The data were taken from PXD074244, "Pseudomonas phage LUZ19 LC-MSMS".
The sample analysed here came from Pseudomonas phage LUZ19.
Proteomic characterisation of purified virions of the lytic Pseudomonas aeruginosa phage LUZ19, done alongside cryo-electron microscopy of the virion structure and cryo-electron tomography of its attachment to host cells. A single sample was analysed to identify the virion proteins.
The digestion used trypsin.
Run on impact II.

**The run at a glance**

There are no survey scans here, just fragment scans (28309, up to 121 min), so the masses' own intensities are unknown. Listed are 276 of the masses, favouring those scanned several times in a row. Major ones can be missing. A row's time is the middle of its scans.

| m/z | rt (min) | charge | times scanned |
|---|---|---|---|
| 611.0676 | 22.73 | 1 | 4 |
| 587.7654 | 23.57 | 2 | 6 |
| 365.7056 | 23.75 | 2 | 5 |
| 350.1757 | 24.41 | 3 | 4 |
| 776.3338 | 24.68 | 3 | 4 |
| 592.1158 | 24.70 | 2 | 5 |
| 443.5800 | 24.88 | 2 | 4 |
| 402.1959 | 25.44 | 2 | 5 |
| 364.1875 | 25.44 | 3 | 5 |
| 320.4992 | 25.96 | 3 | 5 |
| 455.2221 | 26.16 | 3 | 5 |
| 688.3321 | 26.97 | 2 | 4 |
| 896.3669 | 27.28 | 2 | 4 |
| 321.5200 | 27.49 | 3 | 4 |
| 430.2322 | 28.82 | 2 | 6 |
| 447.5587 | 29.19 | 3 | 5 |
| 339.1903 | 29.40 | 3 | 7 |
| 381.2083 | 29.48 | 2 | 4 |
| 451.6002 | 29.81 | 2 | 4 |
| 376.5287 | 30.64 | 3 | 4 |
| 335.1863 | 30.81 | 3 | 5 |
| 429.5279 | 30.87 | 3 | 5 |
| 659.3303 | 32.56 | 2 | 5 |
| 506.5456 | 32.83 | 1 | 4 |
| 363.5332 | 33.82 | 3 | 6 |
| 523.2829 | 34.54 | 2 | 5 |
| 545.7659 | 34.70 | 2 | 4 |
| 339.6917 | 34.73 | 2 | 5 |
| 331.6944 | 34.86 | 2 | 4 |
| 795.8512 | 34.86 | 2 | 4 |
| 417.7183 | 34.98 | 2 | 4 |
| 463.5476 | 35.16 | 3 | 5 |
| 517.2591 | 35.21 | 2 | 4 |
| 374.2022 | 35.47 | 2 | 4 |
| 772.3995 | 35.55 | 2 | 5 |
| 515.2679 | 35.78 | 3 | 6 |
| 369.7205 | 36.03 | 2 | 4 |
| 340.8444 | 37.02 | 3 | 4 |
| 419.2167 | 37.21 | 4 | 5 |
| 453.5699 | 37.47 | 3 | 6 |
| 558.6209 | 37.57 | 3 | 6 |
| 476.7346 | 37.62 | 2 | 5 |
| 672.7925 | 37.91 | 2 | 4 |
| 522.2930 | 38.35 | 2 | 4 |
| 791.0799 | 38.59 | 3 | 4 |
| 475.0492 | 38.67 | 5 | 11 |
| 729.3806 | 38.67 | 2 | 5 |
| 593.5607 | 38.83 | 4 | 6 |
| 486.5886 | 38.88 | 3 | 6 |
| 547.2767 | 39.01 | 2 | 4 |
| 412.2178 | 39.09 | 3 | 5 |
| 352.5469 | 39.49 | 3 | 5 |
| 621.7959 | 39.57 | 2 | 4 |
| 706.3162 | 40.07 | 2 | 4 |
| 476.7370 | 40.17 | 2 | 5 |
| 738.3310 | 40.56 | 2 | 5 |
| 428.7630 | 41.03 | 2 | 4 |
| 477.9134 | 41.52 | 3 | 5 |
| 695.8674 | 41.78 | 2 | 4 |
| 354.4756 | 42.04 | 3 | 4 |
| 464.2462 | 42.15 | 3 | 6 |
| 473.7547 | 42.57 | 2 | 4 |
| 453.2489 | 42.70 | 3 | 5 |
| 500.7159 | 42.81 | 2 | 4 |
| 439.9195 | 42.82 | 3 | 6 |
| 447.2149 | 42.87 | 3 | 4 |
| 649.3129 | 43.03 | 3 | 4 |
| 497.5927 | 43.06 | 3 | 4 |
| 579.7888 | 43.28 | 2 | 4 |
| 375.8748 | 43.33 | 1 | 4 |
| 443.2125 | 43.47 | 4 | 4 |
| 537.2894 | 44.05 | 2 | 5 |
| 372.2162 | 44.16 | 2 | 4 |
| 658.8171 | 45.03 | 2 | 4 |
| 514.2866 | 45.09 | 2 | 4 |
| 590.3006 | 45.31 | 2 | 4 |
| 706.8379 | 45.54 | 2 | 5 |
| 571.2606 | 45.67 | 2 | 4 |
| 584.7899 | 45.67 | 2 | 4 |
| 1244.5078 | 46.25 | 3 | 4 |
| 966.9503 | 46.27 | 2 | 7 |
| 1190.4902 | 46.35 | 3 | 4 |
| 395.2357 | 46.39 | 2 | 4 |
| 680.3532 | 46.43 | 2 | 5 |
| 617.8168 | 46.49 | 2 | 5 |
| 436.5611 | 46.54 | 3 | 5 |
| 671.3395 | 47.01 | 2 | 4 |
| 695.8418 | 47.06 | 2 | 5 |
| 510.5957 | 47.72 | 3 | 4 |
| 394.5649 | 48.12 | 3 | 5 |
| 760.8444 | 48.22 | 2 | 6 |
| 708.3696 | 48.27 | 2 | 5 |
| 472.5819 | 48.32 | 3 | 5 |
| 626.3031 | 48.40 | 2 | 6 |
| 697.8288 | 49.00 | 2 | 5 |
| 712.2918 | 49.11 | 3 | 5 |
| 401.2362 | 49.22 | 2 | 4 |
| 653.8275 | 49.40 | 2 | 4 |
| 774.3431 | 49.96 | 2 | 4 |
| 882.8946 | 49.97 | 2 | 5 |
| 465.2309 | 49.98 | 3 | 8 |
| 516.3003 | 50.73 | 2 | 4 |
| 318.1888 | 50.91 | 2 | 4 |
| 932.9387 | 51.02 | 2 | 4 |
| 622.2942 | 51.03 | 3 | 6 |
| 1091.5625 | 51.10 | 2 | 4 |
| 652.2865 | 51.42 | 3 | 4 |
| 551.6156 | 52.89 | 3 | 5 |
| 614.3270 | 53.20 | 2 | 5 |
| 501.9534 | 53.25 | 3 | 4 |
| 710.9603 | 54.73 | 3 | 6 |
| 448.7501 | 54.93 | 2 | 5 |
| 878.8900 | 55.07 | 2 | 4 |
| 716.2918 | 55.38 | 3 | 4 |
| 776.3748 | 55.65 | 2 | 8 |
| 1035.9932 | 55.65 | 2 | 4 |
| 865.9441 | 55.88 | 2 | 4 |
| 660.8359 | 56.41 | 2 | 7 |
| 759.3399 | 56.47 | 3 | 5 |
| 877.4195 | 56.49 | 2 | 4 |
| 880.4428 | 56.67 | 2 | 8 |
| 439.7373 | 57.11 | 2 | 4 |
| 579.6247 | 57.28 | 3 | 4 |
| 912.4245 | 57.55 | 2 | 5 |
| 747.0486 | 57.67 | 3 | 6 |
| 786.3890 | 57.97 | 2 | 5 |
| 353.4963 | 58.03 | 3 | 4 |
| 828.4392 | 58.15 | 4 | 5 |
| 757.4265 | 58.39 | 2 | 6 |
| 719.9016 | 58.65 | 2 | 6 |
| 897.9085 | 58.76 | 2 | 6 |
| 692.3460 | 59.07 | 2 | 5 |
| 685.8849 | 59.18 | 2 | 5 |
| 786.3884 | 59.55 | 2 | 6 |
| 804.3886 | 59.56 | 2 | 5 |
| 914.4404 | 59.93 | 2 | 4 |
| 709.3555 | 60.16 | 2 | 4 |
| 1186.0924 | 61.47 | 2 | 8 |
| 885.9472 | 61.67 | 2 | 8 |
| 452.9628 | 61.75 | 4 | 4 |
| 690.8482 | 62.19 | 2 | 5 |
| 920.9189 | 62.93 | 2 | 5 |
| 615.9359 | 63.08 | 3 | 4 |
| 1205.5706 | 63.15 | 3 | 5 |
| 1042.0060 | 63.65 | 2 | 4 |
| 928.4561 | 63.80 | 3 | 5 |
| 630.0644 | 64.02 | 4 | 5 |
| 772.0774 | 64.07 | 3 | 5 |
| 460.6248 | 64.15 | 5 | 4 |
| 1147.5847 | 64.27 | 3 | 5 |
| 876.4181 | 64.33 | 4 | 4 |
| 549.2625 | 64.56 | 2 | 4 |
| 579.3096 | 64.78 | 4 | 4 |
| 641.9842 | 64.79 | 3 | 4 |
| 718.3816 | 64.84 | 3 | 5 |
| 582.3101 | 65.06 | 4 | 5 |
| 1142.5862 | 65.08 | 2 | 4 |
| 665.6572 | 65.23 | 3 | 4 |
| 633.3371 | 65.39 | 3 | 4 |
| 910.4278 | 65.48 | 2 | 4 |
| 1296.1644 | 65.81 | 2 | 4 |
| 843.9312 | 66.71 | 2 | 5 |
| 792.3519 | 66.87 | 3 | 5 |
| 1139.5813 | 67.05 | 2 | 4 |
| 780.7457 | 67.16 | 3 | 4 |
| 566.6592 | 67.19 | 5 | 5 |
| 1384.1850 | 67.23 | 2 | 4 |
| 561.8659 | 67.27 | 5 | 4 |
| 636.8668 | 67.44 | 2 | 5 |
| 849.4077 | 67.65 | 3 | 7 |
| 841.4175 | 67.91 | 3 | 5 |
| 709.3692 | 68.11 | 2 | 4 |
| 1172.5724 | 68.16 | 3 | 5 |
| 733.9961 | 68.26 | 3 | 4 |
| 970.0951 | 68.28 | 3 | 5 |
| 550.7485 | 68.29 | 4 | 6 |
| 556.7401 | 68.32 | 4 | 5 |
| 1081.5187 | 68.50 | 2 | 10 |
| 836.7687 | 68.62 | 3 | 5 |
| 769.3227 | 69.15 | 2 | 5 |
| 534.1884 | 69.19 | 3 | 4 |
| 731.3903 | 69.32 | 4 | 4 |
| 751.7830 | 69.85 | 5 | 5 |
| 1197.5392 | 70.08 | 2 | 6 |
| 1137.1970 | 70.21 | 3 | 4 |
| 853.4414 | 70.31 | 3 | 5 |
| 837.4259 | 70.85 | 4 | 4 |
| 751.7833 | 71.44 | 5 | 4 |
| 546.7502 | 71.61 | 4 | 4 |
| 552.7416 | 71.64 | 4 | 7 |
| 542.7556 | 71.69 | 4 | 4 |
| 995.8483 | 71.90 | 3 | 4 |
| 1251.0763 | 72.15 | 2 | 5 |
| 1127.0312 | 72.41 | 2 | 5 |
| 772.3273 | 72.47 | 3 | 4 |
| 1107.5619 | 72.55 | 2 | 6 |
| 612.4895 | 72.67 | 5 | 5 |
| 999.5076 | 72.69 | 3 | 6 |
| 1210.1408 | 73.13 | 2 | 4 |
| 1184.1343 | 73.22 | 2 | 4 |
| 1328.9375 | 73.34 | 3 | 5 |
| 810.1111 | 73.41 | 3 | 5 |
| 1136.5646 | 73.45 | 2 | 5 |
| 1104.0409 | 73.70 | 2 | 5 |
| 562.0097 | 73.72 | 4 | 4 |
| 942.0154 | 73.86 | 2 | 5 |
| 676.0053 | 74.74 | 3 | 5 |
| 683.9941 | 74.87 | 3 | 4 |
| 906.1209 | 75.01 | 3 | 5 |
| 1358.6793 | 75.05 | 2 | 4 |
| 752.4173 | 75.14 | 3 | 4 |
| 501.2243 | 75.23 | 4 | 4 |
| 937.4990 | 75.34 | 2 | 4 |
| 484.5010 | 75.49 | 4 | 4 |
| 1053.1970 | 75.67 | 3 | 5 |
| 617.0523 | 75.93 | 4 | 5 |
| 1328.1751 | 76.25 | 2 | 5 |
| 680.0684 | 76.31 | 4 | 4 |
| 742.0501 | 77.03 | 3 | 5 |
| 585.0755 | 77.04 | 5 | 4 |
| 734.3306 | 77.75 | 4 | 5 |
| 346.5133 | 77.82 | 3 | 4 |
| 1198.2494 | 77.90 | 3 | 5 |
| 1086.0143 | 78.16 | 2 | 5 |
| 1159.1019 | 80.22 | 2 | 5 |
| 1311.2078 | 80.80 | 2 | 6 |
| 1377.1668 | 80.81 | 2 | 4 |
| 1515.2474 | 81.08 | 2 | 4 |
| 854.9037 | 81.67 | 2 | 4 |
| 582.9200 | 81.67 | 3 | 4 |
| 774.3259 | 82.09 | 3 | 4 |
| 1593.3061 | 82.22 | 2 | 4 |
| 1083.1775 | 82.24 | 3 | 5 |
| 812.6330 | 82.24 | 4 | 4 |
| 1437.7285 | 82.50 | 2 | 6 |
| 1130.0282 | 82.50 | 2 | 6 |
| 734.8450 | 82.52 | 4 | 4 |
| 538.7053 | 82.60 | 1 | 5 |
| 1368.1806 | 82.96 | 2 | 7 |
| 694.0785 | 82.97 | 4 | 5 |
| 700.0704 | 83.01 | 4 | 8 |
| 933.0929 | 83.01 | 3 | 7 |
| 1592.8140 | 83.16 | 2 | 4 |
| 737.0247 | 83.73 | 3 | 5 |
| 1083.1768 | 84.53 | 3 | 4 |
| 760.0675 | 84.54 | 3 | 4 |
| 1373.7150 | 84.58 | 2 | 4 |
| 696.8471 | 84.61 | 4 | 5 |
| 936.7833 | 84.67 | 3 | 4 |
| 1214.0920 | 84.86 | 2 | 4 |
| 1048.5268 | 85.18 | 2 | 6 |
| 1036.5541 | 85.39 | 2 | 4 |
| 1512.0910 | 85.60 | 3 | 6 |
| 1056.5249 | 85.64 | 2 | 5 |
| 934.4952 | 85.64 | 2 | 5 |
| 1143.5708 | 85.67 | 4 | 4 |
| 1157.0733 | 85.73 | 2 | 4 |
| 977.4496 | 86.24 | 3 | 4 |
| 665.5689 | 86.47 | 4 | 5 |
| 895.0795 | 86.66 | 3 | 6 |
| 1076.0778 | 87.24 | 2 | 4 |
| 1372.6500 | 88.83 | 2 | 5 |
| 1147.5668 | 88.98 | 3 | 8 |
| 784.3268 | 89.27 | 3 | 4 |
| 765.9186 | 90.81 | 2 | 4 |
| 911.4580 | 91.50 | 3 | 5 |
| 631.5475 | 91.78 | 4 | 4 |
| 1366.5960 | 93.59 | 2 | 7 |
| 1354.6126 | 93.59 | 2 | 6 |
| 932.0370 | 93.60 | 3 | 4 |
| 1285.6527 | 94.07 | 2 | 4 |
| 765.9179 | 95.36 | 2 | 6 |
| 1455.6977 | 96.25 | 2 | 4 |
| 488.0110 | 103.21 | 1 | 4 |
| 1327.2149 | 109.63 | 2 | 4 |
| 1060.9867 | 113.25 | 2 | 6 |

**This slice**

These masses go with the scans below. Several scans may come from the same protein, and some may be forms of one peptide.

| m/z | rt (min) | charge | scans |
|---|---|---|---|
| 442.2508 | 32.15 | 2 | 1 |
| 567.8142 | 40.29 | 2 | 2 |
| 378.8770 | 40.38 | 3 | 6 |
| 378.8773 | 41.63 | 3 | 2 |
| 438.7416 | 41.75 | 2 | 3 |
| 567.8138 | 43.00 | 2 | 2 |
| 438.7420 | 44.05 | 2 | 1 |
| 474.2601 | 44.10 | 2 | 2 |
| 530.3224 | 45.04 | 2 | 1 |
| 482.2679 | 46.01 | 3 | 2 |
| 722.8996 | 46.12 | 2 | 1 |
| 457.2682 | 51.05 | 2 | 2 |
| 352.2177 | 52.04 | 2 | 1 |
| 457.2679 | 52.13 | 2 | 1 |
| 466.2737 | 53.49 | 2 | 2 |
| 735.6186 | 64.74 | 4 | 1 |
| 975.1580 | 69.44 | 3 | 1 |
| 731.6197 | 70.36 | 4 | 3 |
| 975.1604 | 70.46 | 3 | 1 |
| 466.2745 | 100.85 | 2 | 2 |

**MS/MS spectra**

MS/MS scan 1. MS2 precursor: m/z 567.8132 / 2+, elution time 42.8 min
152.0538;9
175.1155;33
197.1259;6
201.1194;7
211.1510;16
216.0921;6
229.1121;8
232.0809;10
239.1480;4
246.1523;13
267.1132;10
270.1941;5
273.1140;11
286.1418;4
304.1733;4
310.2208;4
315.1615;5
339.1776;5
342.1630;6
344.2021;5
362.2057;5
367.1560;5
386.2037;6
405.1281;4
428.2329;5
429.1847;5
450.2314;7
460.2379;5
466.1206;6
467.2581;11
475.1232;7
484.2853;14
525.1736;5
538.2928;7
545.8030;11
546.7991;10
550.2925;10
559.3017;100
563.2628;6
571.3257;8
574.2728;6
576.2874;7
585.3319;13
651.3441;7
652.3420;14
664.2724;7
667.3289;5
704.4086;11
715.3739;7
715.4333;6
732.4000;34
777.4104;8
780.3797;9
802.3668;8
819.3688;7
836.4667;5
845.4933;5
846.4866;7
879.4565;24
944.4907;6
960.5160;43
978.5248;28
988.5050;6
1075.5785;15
Candidate sequences:
1. RVVETFIDR, probability 0.99
From: Major capsid protein (gp32, A9J7B7)
Ion assignments: y1 175.1155, b2-NH3 239.1480, y2-NH3 273.1140, TFI internal 362.2057, y3-NH3 386.2037, b4-NH3 467.2581, b4 484.2853, y4 550.2925, p-NH3(2+) 559.3017, b5 585.3319, y5 651.3441, a6 704.4086, b6-NH3 715.3739, b6 732.4000, y6 780.3797, b7 845.4933, y7 879.4565, b8 960.5160, y8 978.5248

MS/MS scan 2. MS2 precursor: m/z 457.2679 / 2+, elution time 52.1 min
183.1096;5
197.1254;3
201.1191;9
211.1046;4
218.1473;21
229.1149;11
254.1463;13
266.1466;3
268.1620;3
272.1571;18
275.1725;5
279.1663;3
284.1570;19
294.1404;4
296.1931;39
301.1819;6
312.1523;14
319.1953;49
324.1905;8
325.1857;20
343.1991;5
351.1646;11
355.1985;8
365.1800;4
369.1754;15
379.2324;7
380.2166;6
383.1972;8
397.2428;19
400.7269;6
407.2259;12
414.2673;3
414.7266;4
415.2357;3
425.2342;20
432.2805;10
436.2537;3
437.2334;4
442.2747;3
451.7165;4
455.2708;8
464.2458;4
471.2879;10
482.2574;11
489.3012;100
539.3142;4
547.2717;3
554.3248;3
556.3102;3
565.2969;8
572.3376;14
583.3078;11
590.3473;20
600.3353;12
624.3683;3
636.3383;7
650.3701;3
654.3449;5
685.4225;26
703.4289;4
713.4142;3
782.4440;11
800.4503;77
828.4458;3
Candidate sequences:
1. LD(-18.01)LTGLTAK, probability 0.70
2. LDLT(-18.01)GLTAK, probability 0.20
The doubt is over which residue is modified.
From: Major capsid protein (gp32, A9J7B7)
Ion assignments, assuming the first: a2 183.1096, y2-NH3 201.1191, b2 211.1046, y2 218.1473, LTG-H2O internal 254.1463, LTG internal 272.1571, D(-18.01)LT-H2O internal 294.1404, a3 296.1931, y3-H2O 301.1819, D(-18.01)LT internal 312.1523, y3 319.1953, b3 324.1905, D(-18.01)LTG internal 369.1754, a4 397.2428, y8(2+) 400.7269, b4-H2O 407.2259, y4-H2O 414.2673, b4 425.2342, y4 432.2805, b5-H2O 464.2458, y5-H2O 471.2879, b5 482.2574, y5 489.3012, y6-H2O 572.3376, y6 590.3473, y7-H2O 685.4225, y7 703.4289, y8-H2O 782.4440, y8 800.4503

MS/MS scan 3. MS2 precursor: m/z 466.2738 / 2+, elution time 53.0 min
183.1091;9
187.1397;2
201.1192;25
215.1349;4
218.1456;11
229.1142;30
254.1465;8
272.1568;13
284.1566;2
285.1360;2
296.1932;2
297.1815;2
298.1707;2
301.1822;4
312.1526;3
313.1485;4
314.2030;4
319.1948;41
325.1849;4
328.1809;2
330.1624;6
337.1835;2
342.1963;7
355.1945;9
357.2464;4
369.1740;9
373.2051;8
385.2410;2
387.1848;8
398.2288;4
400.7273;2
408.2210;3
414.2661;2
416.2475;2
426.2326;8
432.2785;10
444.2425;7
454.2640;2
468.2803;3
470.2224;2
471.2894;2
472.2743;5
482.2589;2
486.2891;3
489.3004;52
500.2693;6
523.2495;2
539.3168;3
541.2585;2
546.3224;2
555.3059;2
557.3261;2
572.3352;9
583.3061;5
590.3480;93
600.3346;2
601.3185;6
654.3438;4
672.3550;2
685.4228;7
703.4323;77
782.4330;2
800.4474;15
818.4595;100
Candidate sequences:
1. LDLTGLTAK, probability 0.99
From: Major capsid protein (gp32, A9J7B7)
Ion assignments: a2 201.1192, y2 218.1456, b2 229.1142, LTG-H2O internal 254.1465, LTG internal 272.1568, y3-H2O 301.1822, DLT-H2O internal 312.1526, a3 314.2030, y3 319.1948, DLT internal 330.1624, b3 342.1963, TGLT internal 373.2051, LTGL internal 385.2410, DLTG internal 387.1848, y8-H2O(2+) 400.7273, y4-H2O 414.2661, y4 432.2785, y5-H2O 471.2894, y5-NH3 472.2743, b5-H2O 482.2589, y5 489.3004, b5 500.2693, y6-H2O 572.3352, y6 590.3480, y7-H2O 685.4228, y7 703.4323, y8-H2O 800.4474, y8 818.4595

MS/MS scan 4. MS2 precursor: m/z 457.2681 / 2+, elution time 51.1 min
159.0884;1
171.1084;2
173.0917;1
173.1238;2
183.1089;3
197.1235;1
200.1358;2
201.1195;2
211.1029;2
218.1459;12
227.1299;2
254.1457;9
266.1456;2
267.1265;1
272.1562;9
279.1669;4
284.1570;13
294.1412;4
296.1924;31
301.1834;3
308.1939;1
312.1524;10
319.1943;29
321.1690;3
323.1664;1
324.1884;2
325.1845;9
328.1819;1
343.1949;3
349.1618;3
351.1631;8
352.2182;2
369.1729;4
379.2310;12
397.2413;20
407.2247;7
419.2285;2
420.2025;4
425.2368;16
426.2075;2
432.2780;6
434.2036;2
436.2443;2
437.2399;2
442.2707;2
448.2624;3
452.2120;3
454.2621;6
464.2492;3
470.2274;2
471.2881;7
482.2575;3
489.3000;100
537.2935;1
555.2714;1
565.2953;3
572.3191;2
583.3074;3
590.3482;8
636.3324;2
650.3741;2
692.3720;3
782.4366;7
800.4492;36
Relative to scan 3, the neutral mass is about 18.01 Da lighter. Shared peaks include that scan's y2, y3, y4, y5 and y6. Shifted by that mass: scan 3's b2 to 211.1029, b3 to 324.1884, b5 to 482.2575, y8 to 800.4492.
Candidate sequences:
1. LD(-18.01)LTGLTAK, probability 0.90
From: Major capsid protein (gp32, A9J7B7)
Ion assignments: TA internal 173.0917, a2 183.1089, y2-H2O 200.1358, y2-NH3 201.1195, b2 211.1029, y2 218.1459, LTG-H2O internal 254.1457, LTG internal 272.1562, D(-18.01)LT-H2O internal 294.1412, a3 296.1924, y3-H2O 301.1834, D(-18.01)LT internal 312.1524, y3 319.1943, b3 324.1884, GLTA internal 343.1949, y7(2+) 352.2182, D(-18.01)LTG internal 369.1729, a4 397.2413, b4-H2O 407.2247, b4 425.2368, y4 432.2780, p-H2O(2+) 448.2624, a5 454.2621, b5-H2O 464.2492, y5-H2O 471.2881, b5 482.2575, y5 489.3000, y6 590.3482, y8-H2O 782.4366, y8 800.4492

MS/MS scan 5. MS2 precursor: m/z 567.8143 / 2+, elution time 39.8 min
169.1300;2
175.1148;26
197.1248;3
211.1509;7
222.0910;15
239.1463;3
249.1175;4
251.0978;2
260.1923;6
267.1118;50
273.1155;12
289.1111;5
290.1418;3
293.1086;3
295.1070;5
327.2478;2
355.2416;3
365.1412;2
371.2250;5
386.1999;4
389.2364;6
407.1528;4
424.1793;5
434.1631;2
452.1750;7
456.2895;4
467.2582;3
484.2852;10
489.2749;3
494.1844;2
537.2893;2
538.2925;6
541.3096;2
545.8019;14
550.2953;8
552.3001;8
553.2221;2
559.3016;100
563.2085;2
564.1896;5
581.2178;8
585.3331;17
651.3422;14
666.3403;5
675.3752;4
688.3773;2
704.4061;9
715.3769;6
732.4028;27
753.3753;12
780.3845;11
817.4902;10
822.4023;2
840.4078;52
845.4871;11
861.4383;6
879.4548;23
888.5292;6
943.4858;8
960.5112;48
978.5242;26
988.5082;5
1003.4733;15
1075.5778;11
The same precursor as scan 1, but 3 min earlier. Recurring here: that scan's b6, b7, b8, y4, y5, y6, y7 and y8.
Candidate sequences:
1. RVVETFIDR, probability 0.99
From: Major capsid protein (gp32, A9J7B7)
Ion assignments: b2-NH3 239.1463, y2-NH3 273.1155, y2 290.1418, a3 327.2478, b3 355.2416, y3-NH3 386.1999, a4 456.2895, b4-NH3 467.2582, b4 484.2852, y4 550.2953, p-NH3(2+) 559.3016, b5 585.3331, y5 651.3422, a6 704.4061, b6-NH3 715.3769, b6 732.4028, y6 780.3845, a7 817.4902, b7 845.4871, y7-H2O 861.4383, y7 879.4548, b8-NH3 943.4858, b8 960.5112, y8 978.5242
Likely also present: MYSSNYELK [z=2] - b2 295.1070, y3 389.2364, y4 552.3001, y5 666.3403, y6 753.3753, y7 840.4078, y8 1003.4733

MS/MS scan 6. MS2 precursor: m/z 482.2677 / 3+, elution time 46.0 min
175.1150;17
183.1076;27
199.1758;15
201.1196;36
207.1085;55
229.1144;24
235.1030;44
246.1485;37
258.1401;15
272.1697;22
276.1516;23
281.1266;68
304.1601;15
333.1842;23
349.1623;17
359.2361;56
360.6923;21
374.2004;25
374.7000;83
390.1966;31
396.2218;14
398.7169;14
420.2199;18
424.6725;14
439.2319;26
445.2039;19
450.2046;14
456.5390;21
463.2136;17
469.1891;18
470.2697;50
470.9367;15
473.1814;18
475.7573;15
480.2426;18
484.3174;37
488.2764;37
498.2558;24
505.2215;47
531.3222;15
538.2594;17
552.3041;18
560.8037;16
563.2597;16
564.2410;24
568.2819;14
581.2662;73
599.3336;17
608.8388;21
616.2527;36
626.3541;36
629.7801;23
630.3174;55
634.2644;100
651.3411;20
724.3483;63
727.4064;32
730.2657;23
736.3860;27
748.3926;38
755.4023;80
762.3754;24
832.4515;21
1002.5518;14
Relative to scan 3, the neutral mass is about 513.25 Da heavier. Recurring here: that scan's b2. Shifted by that mass: scan 3's y3 to 832.4515 (y8 here), y5 to 1002.5518 (y10 here).
Candidate sequences:
1. LDLTGLTAKQAADK, probability 0.90
From: Major capsid protein (gp32, A9J7B7)
Ion assignments: a2 201.1196, b2 229.1144, y11(2+) 552.3041, y12(2+) 608.8388, y8 832.4515, y10 1002.5518

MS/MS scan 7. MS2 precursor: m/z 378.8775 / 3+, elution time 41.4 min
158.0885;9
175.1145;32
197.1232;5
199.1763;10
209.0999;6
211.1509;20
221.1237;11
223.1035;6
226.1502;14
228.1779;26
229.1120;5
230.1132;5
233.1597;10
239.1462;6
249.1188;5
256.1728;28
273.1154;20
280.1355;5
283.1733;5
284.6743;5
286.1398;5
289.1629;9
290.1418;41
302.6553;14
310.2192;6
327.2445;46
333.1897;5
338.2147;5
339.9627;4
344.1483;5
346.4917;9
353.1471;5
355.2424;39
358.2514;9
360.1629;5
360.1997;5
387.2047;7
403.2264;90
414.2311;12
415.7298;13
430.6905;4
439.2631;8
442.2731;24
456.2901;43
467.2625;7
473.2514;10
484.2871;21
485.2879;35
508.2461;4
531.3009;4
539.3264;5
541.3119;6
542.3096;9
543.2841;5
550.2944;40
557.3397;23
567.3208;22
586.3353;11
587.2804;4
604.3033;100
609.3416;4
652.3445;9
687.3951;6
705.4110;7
The same neutral mass as scan 1, in a different charge state. Recurring here: scan 1's b4, y1 and y4.
Candidate sequences:
1. RVVETFIDR, probability 0.99
From: Major capsid protein (gp32, A9J7B7)
Ion assignments: y1-NH3 158.0885, y1 175.1145, a2 228.1779, b2-NH3 239.1462, TF internal 249.1188, b2 256.1728, y2-NH3 273.1154, y2 290.1418, a3 327.2445, b3-NH3 338.2147, b3 355.2424, y3 403.2264, b7-H2O(2+) 414.2311, a4 456.2901, b4-NH3 467.2625, b4 484.2871, y4 550.2944, b5-H2O 567.3208

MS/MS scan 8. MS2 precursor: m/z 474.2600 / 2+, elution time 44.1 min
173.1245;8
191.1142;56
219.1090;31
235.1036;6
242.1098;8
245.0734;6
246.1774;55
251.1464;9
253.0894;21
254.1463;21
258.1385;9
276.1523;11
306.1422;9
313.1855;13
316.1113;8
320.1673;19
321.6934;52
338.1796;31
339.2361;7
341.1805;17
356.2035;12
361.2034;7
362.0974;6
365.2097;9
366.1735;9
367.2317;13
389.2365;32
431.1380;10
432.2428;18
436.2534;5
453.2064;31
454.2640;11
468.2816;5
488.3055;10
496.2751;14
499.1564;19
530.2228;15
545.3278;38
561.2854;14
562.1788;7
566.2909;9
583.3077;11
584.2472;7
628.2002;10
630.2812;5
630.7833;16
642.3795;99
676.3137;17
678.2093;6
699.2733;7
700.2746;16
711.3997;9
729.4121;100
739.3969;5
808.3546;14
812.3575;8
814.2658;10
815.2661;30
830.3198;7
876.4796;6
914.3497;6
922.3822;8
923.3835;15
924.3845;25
Candidate sequences:
1. AFSPGVLEK, probability 0.99
From: Major capsid protein (gp32, A9J7B7)
Ion assignments: a2 191.1142, b2 219.1090, y2 276.1523, b3 306.1422, y6(2+) 321.6934, SPGV internal 341.1805, y7-H2O(2+) 356.2035, y7(2+) 365.2097, PGVL internal 367.2317, y3 389.2365, y4 488.3055, PGVLE internal 496.2751, y5 545.3278, y6 642.3795, y7-H2O 711.3997, y7 729.4121, y8 876.4796

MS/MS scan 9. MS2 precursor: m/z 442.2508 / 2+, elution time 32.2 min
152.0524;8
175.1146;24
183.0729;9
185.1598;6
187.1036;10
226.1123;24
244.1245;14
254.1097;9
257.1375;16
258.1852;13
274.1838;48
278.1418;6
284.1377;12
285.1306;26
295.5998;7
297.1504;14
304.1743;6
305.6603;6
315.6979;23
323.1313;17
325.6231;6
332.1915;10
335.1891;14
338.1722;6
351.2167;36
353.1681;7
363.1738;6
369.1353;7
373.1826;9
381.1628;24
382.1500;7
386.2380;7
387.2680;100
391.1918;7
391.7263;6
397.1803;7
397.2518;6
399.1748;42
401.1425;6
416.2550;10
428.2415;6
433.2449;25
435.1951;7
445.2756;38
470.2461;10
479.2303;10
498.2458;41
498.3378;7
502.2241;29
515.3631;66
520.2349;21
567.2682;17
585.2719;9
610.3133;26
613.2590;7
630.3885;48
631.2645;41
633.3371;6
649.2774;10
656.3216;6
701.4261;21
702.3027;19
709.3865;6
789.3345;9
Candidate sequences:
1. (-17.03)-QAADKIVR, probability 0.99
From: Major capsid protein (gp32, A9J7B7)
Ion assignments: y1 175.1146, b2 183.0729, b3 254.1097, y4(2+) 258.1852, y2 274.1838, b6-NH3(2+) 297.1504, b6(2+) 305.6603, y5(2+) 315.6979, y6(2+) 351.2167, b4 369.1353, y3 387.2680, p-H2O(2+) 433.2449, y4-NH3 498.3378, y4 515.3631, b6 610.3133, y5 630.3885, y6 701.4261, b7 709.3865

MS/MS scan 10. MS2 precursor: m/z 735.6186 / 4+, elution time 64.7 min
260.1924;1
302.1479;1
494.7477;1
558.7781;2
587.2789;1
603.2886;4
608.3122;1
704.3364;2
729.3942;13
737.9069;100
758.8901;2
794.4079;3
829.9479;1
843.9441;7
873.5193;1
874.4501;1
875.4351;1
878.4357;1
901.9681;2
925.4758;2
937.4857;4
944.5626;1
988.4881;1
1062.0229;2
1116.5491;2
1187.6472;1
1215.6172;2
Candidate sequences:
1. RVVETFIDRDLGDAVYSEGLTPM(+15.99)SPR, probability 0.90
From: Major capsid protein (gp32, A9J7B7)
Ion assignments: y5(2+) 302.1479, y5 603.2886, y6 704.3364, b13(2+) 758.8901, b14(2+) 794.4079, b15(2+) 843.9441, y8 874.4501, b16(2+) 925.4758, b19(2+) 1062.0229

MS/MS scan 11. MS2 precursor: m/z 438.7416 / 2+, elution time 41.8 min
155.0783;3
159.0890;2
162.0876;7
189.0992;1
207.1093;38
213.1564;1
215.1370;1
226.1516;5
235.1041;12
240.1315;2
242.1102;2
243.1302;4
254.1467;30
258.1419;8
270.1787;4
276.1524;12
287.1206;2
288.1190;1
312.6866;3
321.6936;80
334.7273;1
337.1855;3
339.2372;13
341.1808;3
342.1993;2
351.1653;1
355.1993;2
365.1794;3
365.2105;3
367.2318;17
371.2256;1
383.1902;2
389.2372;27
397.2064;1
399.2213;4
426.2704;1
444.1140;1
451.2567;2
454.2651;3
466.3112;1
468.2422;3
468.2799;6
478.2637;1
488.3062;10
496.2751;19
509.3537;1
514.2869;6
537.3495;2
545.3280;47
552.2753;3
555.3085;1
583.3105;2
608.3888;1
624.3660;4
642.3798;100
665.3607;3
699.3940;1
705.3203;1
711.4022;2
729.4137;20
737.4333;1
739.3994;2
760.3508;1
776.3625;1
Compared with scan 8, the neutral mass is about 71.04 Da lighter. Recurring here: that scan's y2, y3, y4, y5, y6, y6(2+), y7 and y7(2+). Shifted by that mass: that scan's b3 to 235.1041 (b2 here).
Candidate sequences:
1. FSPGVLEK, probability 0.99
From: Major capsid protein (gp32, A9J7B7)
Ion assignments: a2 207.1093, b2 235.1041, SPG internal 242.1102, PGV internal 254.1467, y2-H2O 258.1419, GVL internal 270.1787, y2 276.1524, y6-H2O(2+) 312.6866, y6(2+) 321.6936, SPGV internal 341.1808, VLE internal 342.1993, y7(2+) 365.2105, PGVL internal 367.2318, y3-H2O 371.2256, y3 389.2372, GVLE internal 399.2213, y4 488.3062, PGVLE internal 496.2751, y5 545.3280, y6-H2O 624.3660, y6 642.3798, y7-H2O 711.4022, y7 729.4137

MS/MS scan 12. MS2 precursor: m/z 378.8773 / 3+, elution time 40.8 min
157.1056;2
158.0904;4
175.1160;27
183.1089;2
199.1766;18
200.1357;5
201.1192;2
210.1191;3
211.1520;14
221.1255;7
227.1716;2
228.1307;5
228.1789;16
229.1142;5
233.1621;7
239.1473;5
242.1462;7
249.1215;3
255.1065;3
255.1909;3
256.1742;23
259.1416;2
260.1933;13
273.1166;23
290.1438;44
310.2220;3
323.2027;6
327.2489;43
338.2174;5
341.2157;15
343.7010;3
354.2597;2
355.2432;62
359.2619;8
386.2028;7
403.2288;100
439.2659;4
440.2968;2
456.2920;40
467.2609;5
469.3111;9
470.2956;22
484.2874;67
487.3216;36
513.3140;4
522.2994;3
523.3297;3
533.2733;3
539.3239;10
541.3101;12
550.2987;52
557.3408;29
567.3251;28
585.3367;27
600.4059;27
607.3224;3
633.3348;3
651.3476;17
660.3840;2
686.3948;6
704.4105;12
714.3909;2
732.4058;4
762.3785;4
The same precursor as scan 7. Recurring here: that scan's b2, b3, b4, y1, y2, y3 and y4.
Candidate sequences:
1. RVVETFIDR, probability 0.99
From: Major capsid protein (gp32, A9J7B7)
Ion assignments: y1-NH3 158.0904, y1 175.1160, a2 228.1789, b2-NH3 239.1473, TF internal 249.1215, b2 256.1742, y2-NH3 273.1166, y2 290.1438, a3 327.2489, b3-NH3 338.2174, b3 355.2432, y3-NH3 386.2028, y3 403.2288, a4 456.2920, b4-NH3 467.2609, b4 484.2874, y4-NH3 533.2733, y4 550.2987, a5 557.3408, b5-H2O 567.3251, b5 585.3367, y5-H2O 633.3348, y5 651.3476, a6 704.4105, b6-H2O 714.3909, b6 732.4058, y6-H2O 762.3785

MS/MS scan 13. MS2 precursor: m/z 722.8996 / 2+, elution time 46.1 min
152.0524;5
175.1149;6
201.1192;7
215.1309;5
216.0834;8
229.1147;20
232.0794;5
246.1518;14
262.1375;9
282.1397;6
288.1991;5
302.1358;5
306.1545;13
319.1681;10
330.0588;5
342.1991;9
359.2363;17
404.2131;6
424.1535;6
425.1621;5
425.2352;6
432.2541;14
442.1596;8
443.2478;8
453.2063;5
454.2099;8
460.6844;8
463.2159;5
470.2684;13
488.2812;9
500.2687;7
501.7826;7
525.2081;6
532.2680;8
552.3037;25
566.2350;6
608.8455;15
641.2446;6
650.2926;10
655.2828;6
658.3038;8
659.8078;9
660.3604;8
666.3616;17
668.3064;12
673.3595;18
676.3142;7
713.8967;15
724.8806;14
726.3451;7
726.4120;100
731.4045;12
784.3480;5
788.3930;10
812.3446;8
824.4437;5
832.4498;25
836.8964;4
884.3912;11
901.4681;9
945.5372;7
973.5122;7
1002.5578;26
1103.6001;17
Same neutral mass as scan 6, in a different charge state and at about the same time. Shared peaks include scan 6's b2, y8, y10, y11(2+) and y12(2+).
Candidate sequences:
1. LDLTGLTAKQAADK, probability 0.99
From: Major capsid protein (gp32, A9J7B7)
Ion assignments: b2 229.1147, y2 262.1375, b3 342.1991, y4 404.2131, b4-H2O 425.2352, b4 443.2478, b5 500.2687, y10(2+) 501.7826, y5 532.2680, y11(2+) 552.3037, y12(2+) 608.8455, y6 660.3604, y13(2+) 666.3616, p-H2O(2+) 713.8967, y7 731.4045, y8 832.4498, y9 945.5372, y10 1002.5578, y11 1103.6001

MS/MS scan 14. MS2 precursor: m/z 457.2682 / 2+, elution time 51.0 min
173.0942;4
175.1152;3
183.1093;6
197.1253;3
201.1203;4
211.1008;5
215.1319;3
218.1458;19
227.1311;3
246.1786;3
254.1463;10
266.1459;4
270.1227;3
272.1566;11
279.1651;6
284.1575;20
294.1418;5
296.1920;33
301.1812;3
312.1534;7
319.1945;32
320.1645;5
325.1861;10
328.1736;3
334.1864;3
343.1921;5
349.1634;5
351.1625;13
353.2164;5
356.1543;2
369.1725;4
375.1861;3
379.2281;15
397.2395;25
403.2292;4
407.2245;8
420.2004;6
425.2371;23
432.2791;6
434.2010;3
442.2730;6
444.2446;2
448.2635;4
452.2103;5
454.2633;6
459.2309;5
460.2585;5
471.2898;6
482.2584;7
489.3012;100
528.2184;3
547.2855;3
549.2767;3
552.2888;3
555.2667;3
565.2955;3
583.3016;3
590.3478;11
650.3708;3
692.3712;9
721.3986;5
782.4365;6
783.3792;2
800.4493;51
The same precursor as scan 4 and at about the same time. The peaks in common include that scan's b4, b5, y2, y3, y4, y5, y6 and y8.
Candidate sequences:
1. LD(-18.01)LTGLTAK, probability 0.85
2. something else, probability 0.15
From: Major capsid protein (gp32, A9J7B7)
Ion assignments: a2 183.1093, y2-NH3 201.1203, y2 218.1458, LTG-H2O internal 254.1463, LTG internal 272.1566, D(-18.01)LT-H2O internal 294.1418, a3 296.1920, D(-18.01)LT internal 312.1534, y3 319.1945, D(-18.01)LTG internal 369.1725, a4 397.2395, b4-H2O 407.2245, b4 425.2371, y4 432.2791, p-H2O(2+) 448.2635, a5 454.2633, y5-H2O 471.2898, b5 482.2584, y5 489.3012, y6 590.3478, y8-H2O 782.4365, y8 800.4493

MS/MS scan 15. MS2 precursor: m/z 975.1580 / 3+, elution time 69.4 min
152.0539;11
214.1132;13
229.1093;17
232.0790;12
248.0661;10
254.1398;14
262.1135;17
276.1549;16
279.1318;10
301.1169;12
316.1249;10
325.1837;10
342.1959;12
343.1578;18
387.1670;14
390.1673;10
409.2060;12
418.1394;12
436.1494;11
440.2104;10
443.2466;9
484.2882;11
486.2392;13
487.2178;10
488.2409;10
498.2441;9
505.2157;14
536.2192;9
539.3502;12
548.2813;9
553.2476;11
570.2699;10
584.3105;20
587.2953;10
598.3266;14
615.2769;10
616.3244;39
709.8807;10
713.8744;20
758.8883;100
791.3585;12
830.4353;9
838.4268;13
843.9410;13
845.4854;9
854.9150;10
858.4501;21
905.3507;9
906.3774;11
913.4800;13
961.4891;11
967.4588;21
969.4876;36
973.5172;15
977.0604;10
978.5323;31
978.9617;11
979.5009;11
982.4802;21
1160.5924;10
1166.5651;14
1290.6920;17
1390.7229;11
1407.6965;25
Relative to scan 10, this peptide measures about 15.99 Da lighter. Shared peaks include that scan's b13(2+) and b15(2+). Moved by the same mass: that scan's y5 to 587.2953, y8 to 858.4501.
Candidate sequences:
1. RVVETFIDRDLGDAVYSEGLTPMSPR, probability 0.90
From: Major capsid protein (gp32, A9J7B7)
Ion assignments: GDAV internal 343.1578, b4 484.2882, y5-NH3 570.2699, y5 587.2953, b10(2+) 616.3244, b13(2+) 758.8883, b15(2+) 843.9410, b7 845.4854, y8 858.4501, p-NH3(3+) 969.4876, y18(2+) 982.4802, y13 1407.6965

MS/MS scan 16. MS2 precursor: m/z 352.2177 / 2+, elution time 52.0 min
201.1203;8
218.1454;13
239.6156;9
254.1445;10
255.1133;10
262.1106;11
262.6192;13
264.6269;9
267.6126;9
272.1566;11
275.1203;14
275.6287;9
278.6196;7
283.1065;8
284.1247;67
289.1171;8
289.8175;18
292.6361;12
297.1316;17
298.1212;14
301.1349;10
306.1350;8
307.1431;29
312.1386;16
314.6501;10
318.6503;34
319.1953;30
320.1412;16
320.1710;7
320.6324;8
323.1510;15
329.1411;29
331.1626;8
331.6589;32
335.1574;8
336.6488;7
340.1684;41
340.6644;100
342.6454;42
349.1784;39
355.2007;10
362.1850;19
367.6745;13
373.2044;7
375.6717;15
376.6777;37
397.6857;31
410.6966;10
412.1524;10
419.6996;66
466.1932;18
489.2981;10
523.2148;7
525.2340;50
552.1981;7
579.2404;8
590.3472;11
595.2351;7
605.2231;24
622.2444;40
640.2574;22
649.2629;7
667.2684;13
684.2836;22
Against scan 3, this peptide measures about 228.11 Da lighter. Shared peaks include scan 3's y3, y5 and y6. Shifted by that mass: scan 3's b5 to 272.1566 (b3 here).
Candidate sequences:
1. LTGLTAK, probability 0.55
2. something else, probability 0.45
From: Major capsid protein (gp32, A9J7B7), if the peptide is right
Ion assignments: y2-NH3 201.1203, b3 272.1566, y3 319.1953, y5 489.2981, y6 590.3472

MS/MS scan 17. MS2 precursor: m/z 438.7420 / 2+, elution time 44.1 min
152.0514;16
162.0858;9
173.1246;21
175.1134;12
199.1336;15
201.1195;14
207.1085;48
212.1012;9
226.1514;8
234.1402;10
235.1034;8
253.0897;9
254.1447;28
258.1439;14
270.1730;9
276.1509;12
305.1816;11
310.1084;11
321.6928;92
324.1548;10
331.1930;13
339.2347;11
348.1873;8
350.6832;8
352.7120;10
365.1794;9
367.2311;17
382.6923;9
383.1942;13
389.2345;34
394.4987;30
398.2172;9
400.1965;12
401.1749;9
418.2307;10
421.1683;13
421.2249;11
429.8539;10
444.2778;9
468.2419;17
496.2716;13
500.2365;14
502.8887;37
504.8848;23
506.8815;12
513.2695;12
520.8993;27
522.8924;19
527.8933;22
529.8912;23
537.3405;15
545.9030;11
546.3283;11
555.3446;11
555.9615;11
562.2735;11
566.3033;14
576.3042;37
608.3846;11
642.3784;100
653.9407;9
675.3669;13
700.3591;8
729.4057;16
Same precursor as scan 11, but 2 min later. Recurring here: scan 11's b2, y2, y3, y6, y6(2+) and y7.
Candidate sequences:
1. FSPGVLEK, probability 0.90
From: Major capsid protein (gp32, A9J7B7)
Ion assignments: a2 207.1085, b2 235.1034, PGV internal 254.1447, y2-H2O 258.1439, y2 276.1509, y6(2+) 321.6928, PGVL internal 367.2311, y3 389.2345, PGVLE internal 496.2716, y6 642.3784, y7 729.4057

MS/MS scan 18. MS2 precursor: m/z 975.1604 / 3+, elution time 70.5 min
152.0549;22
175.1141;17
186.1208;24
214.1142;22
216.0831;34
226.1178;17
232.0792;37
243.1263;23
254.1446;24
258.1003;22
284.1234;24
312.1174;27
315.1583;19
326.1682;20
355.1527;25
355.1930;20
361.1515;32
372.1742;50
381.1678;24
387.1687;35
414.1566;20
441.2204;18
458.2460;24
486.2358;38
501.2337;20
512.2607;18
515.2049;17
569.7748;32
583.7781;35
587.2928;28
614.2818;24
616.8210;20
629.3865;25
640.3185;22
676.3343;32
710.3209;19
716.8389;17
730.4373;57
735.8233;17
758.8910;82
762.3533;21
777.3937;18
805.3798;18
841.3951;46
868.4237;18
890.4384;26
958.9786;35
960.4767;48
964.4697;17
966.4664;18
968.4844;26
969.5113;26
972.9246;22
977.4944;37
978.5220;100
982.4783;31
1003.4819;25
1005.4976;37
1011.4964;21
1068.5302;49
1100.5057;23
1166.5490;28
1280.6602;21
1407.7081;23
Same precursor as scan 15. The peaks in common include that scan's b13(2+), y5, y13 and y18(2+).
Candidate sequences:
1. RVVETFIDRDLGDAVYSEGLTPMSPR, probability 0.60
2. something else, probability 0.40
From: Major capsid protein (gp32, A9J7B7), if the peptide is right
Ion assignments: y5 587.2928, b13(2+) 758.8910, b17-NH3(2+) 960.4767, y18(2+) 982.4783, y13 1407.7081

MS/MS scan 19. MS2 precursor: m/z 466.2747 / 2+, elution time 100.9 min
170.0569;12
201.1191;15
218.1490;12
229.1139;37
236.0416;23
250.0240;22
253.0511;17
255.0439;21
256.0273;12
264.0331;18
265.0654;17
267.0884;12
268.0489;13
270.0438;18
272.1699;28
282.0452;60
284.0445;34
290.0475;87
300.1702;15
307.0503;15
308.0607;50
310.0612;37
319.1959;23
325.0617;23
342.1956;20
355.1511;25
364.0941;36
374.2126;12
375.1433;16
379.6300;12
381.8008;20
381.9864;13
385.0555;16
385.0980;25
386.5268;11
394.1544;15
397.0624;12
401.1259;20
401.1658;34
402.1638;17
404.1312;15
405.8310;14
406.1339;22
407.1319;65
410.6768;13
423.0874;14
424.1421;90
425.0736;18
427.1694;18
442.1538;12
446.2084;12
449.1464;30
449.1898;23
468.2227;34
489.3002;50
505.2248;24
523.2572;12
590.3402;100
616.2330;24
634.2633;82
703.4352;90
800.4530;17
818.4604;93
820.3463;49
The same precursor as scan 3, but 48 min later. The peaks in common include scan 3's b2, b3, y2, y3, y5, y6, y7 and y8.
Candidate sequences:
1. LDLTGLTAK, probability 0.99
From: Major capsid protein (gp32, A9J7B7)
Ion assignments: a2 201.1191, y2 218.1490, b2 229.1139, y3 319.1959, b3 342.1956, y5 489.3002, y6 590.3402, y7 703.4352, y8-H2O 800.4530, y8 818.4604

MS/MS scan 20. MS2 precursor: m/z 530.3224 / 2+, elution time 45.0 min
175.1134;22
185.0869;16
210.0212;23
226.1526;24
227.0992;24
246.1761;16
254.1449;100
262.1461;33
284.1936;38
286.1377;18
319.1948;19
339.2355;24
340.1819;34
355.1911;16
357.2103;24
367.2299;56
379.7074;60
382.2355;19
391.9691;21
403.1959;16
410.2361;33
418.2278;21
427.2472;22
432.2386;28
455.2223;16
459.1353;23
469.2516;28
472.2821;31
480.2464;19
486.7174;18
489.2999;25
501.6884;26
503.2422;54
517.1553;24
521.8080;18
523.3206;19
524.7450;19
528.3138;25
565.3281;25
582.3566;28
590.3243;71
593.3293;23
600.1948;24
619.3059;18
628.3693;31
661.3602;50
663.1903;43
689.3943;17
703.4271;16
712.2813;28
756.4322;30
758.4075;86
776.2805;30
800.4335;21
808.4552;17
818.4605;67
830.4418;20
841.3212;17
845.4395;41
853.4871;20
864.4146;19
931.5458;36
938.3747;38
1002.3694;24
Compared with scan 19, the neutral mass is about 128.10 Da heavier. Recurring here: that scan's y3, y5, y7 and y8. Shifted by that mass: that scan's b2 to 357.2103 (b3 here).
Candidate sequences:
1. KLDLTGLTAK, probability 0.99
From: Major capsid protein (gp32, A9J7B7)
Ion assignments: y3 319.1948, b3-NH3 340.1819, b3 357.2103, y5-NH3 472.2821, y5 489.2999, p-NH3(2+) 521.8080, b6 628.3693, y7 703.4271, y8-H2O 800.4335, y8 818.4605, y9 931.5458

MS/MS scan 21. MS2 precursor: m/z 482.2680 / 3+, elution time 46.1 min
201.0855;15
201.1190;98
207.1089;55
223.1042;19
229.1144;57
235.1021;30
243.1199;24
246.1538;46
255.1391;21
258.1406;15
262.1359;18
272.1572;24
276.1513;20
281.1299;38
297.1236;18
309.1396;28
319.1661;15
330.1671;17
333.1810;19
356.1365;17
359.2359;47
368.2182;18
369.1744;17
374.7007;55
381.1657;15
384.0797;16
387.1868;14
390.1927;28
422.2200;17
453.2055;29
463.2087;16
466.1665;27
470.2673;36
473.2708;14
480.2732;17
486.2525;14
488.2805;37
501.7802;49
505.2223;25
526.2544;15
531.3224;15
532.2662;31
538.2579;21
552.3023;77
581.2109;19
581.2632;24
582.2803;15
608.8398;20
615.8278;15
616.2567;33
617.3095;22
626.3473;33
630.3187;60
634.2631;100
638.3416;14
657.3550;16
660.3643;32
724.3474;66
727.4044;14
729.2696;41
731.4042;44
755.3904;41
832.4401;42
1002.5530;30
The same precursor as scan 6 and at about the same time. Shared peaks include scan 6's b2, y8, y10, y11(2+) and y12(2+).
Candidate sequences:
1. LDLTGLTAKQAADK, probability 0.99
From: Major capsid protein (gp32, A9J7B7)
Ion assignments: a2 201.1190, b2 229.1144, y2 262.1359, LTG internal 272.1572, y3 333.1810, y4-NH3 387.1868, y9(2+) 473.2708, y10(2+) 501.7802, y5 532.2662, y11(2+) 552.3023, y12(2+) 608.8398, y13-H2O(2+) 657.3550, y6 660.3643, y7 731.4042, y8 832.4401, y10 1002.5530

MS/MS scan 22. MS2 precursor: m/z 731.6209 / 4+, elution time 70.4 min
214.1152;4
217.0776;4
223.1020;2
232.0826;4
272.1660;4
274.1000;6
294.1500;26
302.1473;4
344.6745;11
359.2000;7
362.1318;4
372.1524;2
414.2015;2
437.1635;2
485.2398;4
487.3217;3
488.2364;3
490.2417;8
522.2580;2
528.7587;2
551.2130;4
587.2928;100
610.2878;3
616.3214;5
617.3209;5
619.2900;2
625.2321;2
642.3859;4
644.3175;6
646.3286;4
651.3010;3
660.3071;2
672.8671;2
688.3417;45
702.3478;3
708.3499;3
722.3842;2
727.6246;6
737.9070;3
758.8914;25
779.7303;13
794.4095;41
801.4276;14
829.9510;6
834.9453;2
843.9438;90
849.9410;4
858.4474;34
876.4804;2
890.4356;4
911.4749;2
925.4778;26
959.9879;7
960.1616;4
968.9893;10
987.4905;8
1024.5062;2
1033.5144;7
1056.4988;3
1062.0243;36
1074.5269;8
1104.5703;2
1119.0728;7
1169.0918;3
The same neutral mass as scan 15, in a different charge state. Shared peaks include that scan's b10(2+), b13(2+), b15(2+), y5 and y8.
Candidate sequences:
1. RVVETFIDRDLGDAVYSEGLTPMSPR, probability 0.99
From: Major capsid protein (gp32, A9J7B7)
Ion assignments: y5(2+) 294.1500, y6(2+) 344.6745, y3 359.2000, YSEG internal 437.1635, y9-H2O(2+) 485.2398, y4 490.2417, y10-H2O(2+) 528.7587, y5 587.2928, y11-H2O(2+) 610.2878, b10(2+) 616.3214, b16(3+) 617.3209, y11(2+) 619.2900, b17(3+) 646.3286, y12-NH3(2+) 660.3071, b11(2+) 672.8671, y6 688.3417, b19(3+) 708.3499, b13(2+) 758.8914, b21(3+) 779.7303, b14(2+) 794.4095, y7 801.4276, b15-H2O(2+) 834.9453, b15(2+) 843.9438, y8 858.4474, b16(2+) 925.4778, b17-H2O(2+) 959.9879, b17(2+) 968.9893, y9 987.4905, b18-H2O(2+) 1024.5062, b18(2+) 1033.5144, y10-H2O 1056.4988, b19(2+) 1062.0243, y10 1074.5269, b21(2+) 1169.0918

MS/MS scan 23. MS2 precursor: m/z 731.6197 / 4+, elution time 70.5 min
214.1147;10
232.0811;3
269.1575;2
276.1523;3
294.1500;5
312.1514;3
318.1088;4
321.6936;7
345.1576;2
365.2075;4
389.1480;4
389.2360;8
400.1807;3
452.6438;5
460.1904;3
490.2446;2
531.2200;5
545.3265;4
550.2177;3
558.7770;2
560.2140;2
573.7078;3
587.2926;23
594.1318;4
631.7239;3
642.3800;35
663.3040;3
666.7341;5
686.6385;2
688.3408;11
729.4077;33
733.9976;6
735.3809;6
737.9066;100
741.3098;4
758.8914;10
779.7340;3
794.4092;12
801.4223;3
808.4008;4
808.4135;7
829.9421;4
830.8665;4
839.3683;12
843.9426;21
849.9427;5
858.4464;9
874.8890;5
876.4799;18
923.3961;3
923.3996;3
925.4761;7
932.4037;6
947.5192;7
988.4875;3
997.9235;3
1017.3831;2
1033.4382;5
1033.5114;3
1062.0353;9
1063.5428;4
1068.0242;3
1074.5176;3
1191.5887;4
The same neutral mass as scan 15, at another charge. Recurring here: that scan's b13(2+), b15(2+), y5 and y8.
Candidate sequences:
1. RVVETFIDRDLGDAVYSEGLTPMSPR, probability 0.90
From: Major capsid protein (gp32, A9J7B7)
Ion assignments: y5(2+) 294.1500, y4 490.2446, y5 587.2926, y6 688.3408, b13(2+) 758.8914, b21(3+) 779.7340, b14(2+) 794.4092, y7 801.4223, b15(2+) 843.9426, y8 858.4464, b16(2+) 925.4761, b18(2+) 1033.5114, b19(2+) 1062.0353, y10 1074.5176

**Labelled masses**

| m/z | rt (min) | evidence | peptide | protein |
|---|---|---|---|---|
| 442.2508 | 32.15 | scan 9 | (-17.03)-QAADKIVR | gp32 |
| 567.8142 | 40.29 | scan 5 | RVVETFIDR | gp32 |
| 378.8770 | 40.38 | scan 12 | RVVETFIDR | gp32 |
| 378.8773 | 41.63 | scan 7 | RVVETFIDR | gp32 |
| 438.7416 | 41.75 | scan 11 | FSPGVLEK | gp32 |
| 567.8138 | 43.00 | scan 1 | RVVETFIDR | gp32 |
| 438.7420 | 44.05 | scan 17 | FSPGVLEK | gp32 |
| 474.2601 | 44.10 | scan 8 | AFSPGVLEK | gp32 |
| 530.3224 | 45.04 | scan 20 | KLDLTGLTAK | gp32 |
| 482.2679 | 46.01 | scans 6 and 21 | LDLTGLTAKQAADK | gp32 |
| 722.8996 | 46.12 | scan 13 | LDLTGLTAKQAADK | gp32 |
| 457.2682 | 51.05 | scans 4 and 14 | LD(-18.01)LTGLTAK | gp32 |
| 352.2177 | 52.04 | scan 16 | LTGLTAK (uncertain) | gp32, if the peptide is right |
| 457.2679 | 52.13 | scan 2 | LD(-18.01)LTGLTAK (site uncertain) | gp32 |
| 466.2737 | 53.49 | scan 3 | LDLTGLTAK | gp32 |
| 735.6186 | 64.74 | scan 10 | RVVETFIDRDLGDAVYSEGLTPM(+15.99)SPR | gp32 |
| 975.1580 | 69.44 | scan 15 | RVVETFIDRDLGDAVYSEGLTPMSPR | gp32 |
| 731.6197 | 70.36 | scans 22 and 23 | RVVETFIDRDLGDAVYSEGLTPMSPR | gp32 |
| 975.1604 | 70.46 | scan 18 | RVVETFIDRDLGDAVYSEGLTPMSPR (uncertain) | gp32, if the peptide is right |
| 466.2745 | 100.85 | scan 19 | LDLTGLTAK | gp32 |

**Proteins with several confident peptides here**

- Scans 1, 2, 3, 4, 5, 6, 7, 8, 9, 10, 11, 12, 13, 14, 15, 17, 19, 20, 21, 22 and 23: 8 peptides of Major capsid protein (gp32, A9J7B7). These scans cover residues 149-174 and 178-203 of its 335 residues. Scans 16 and 18 may belong here too.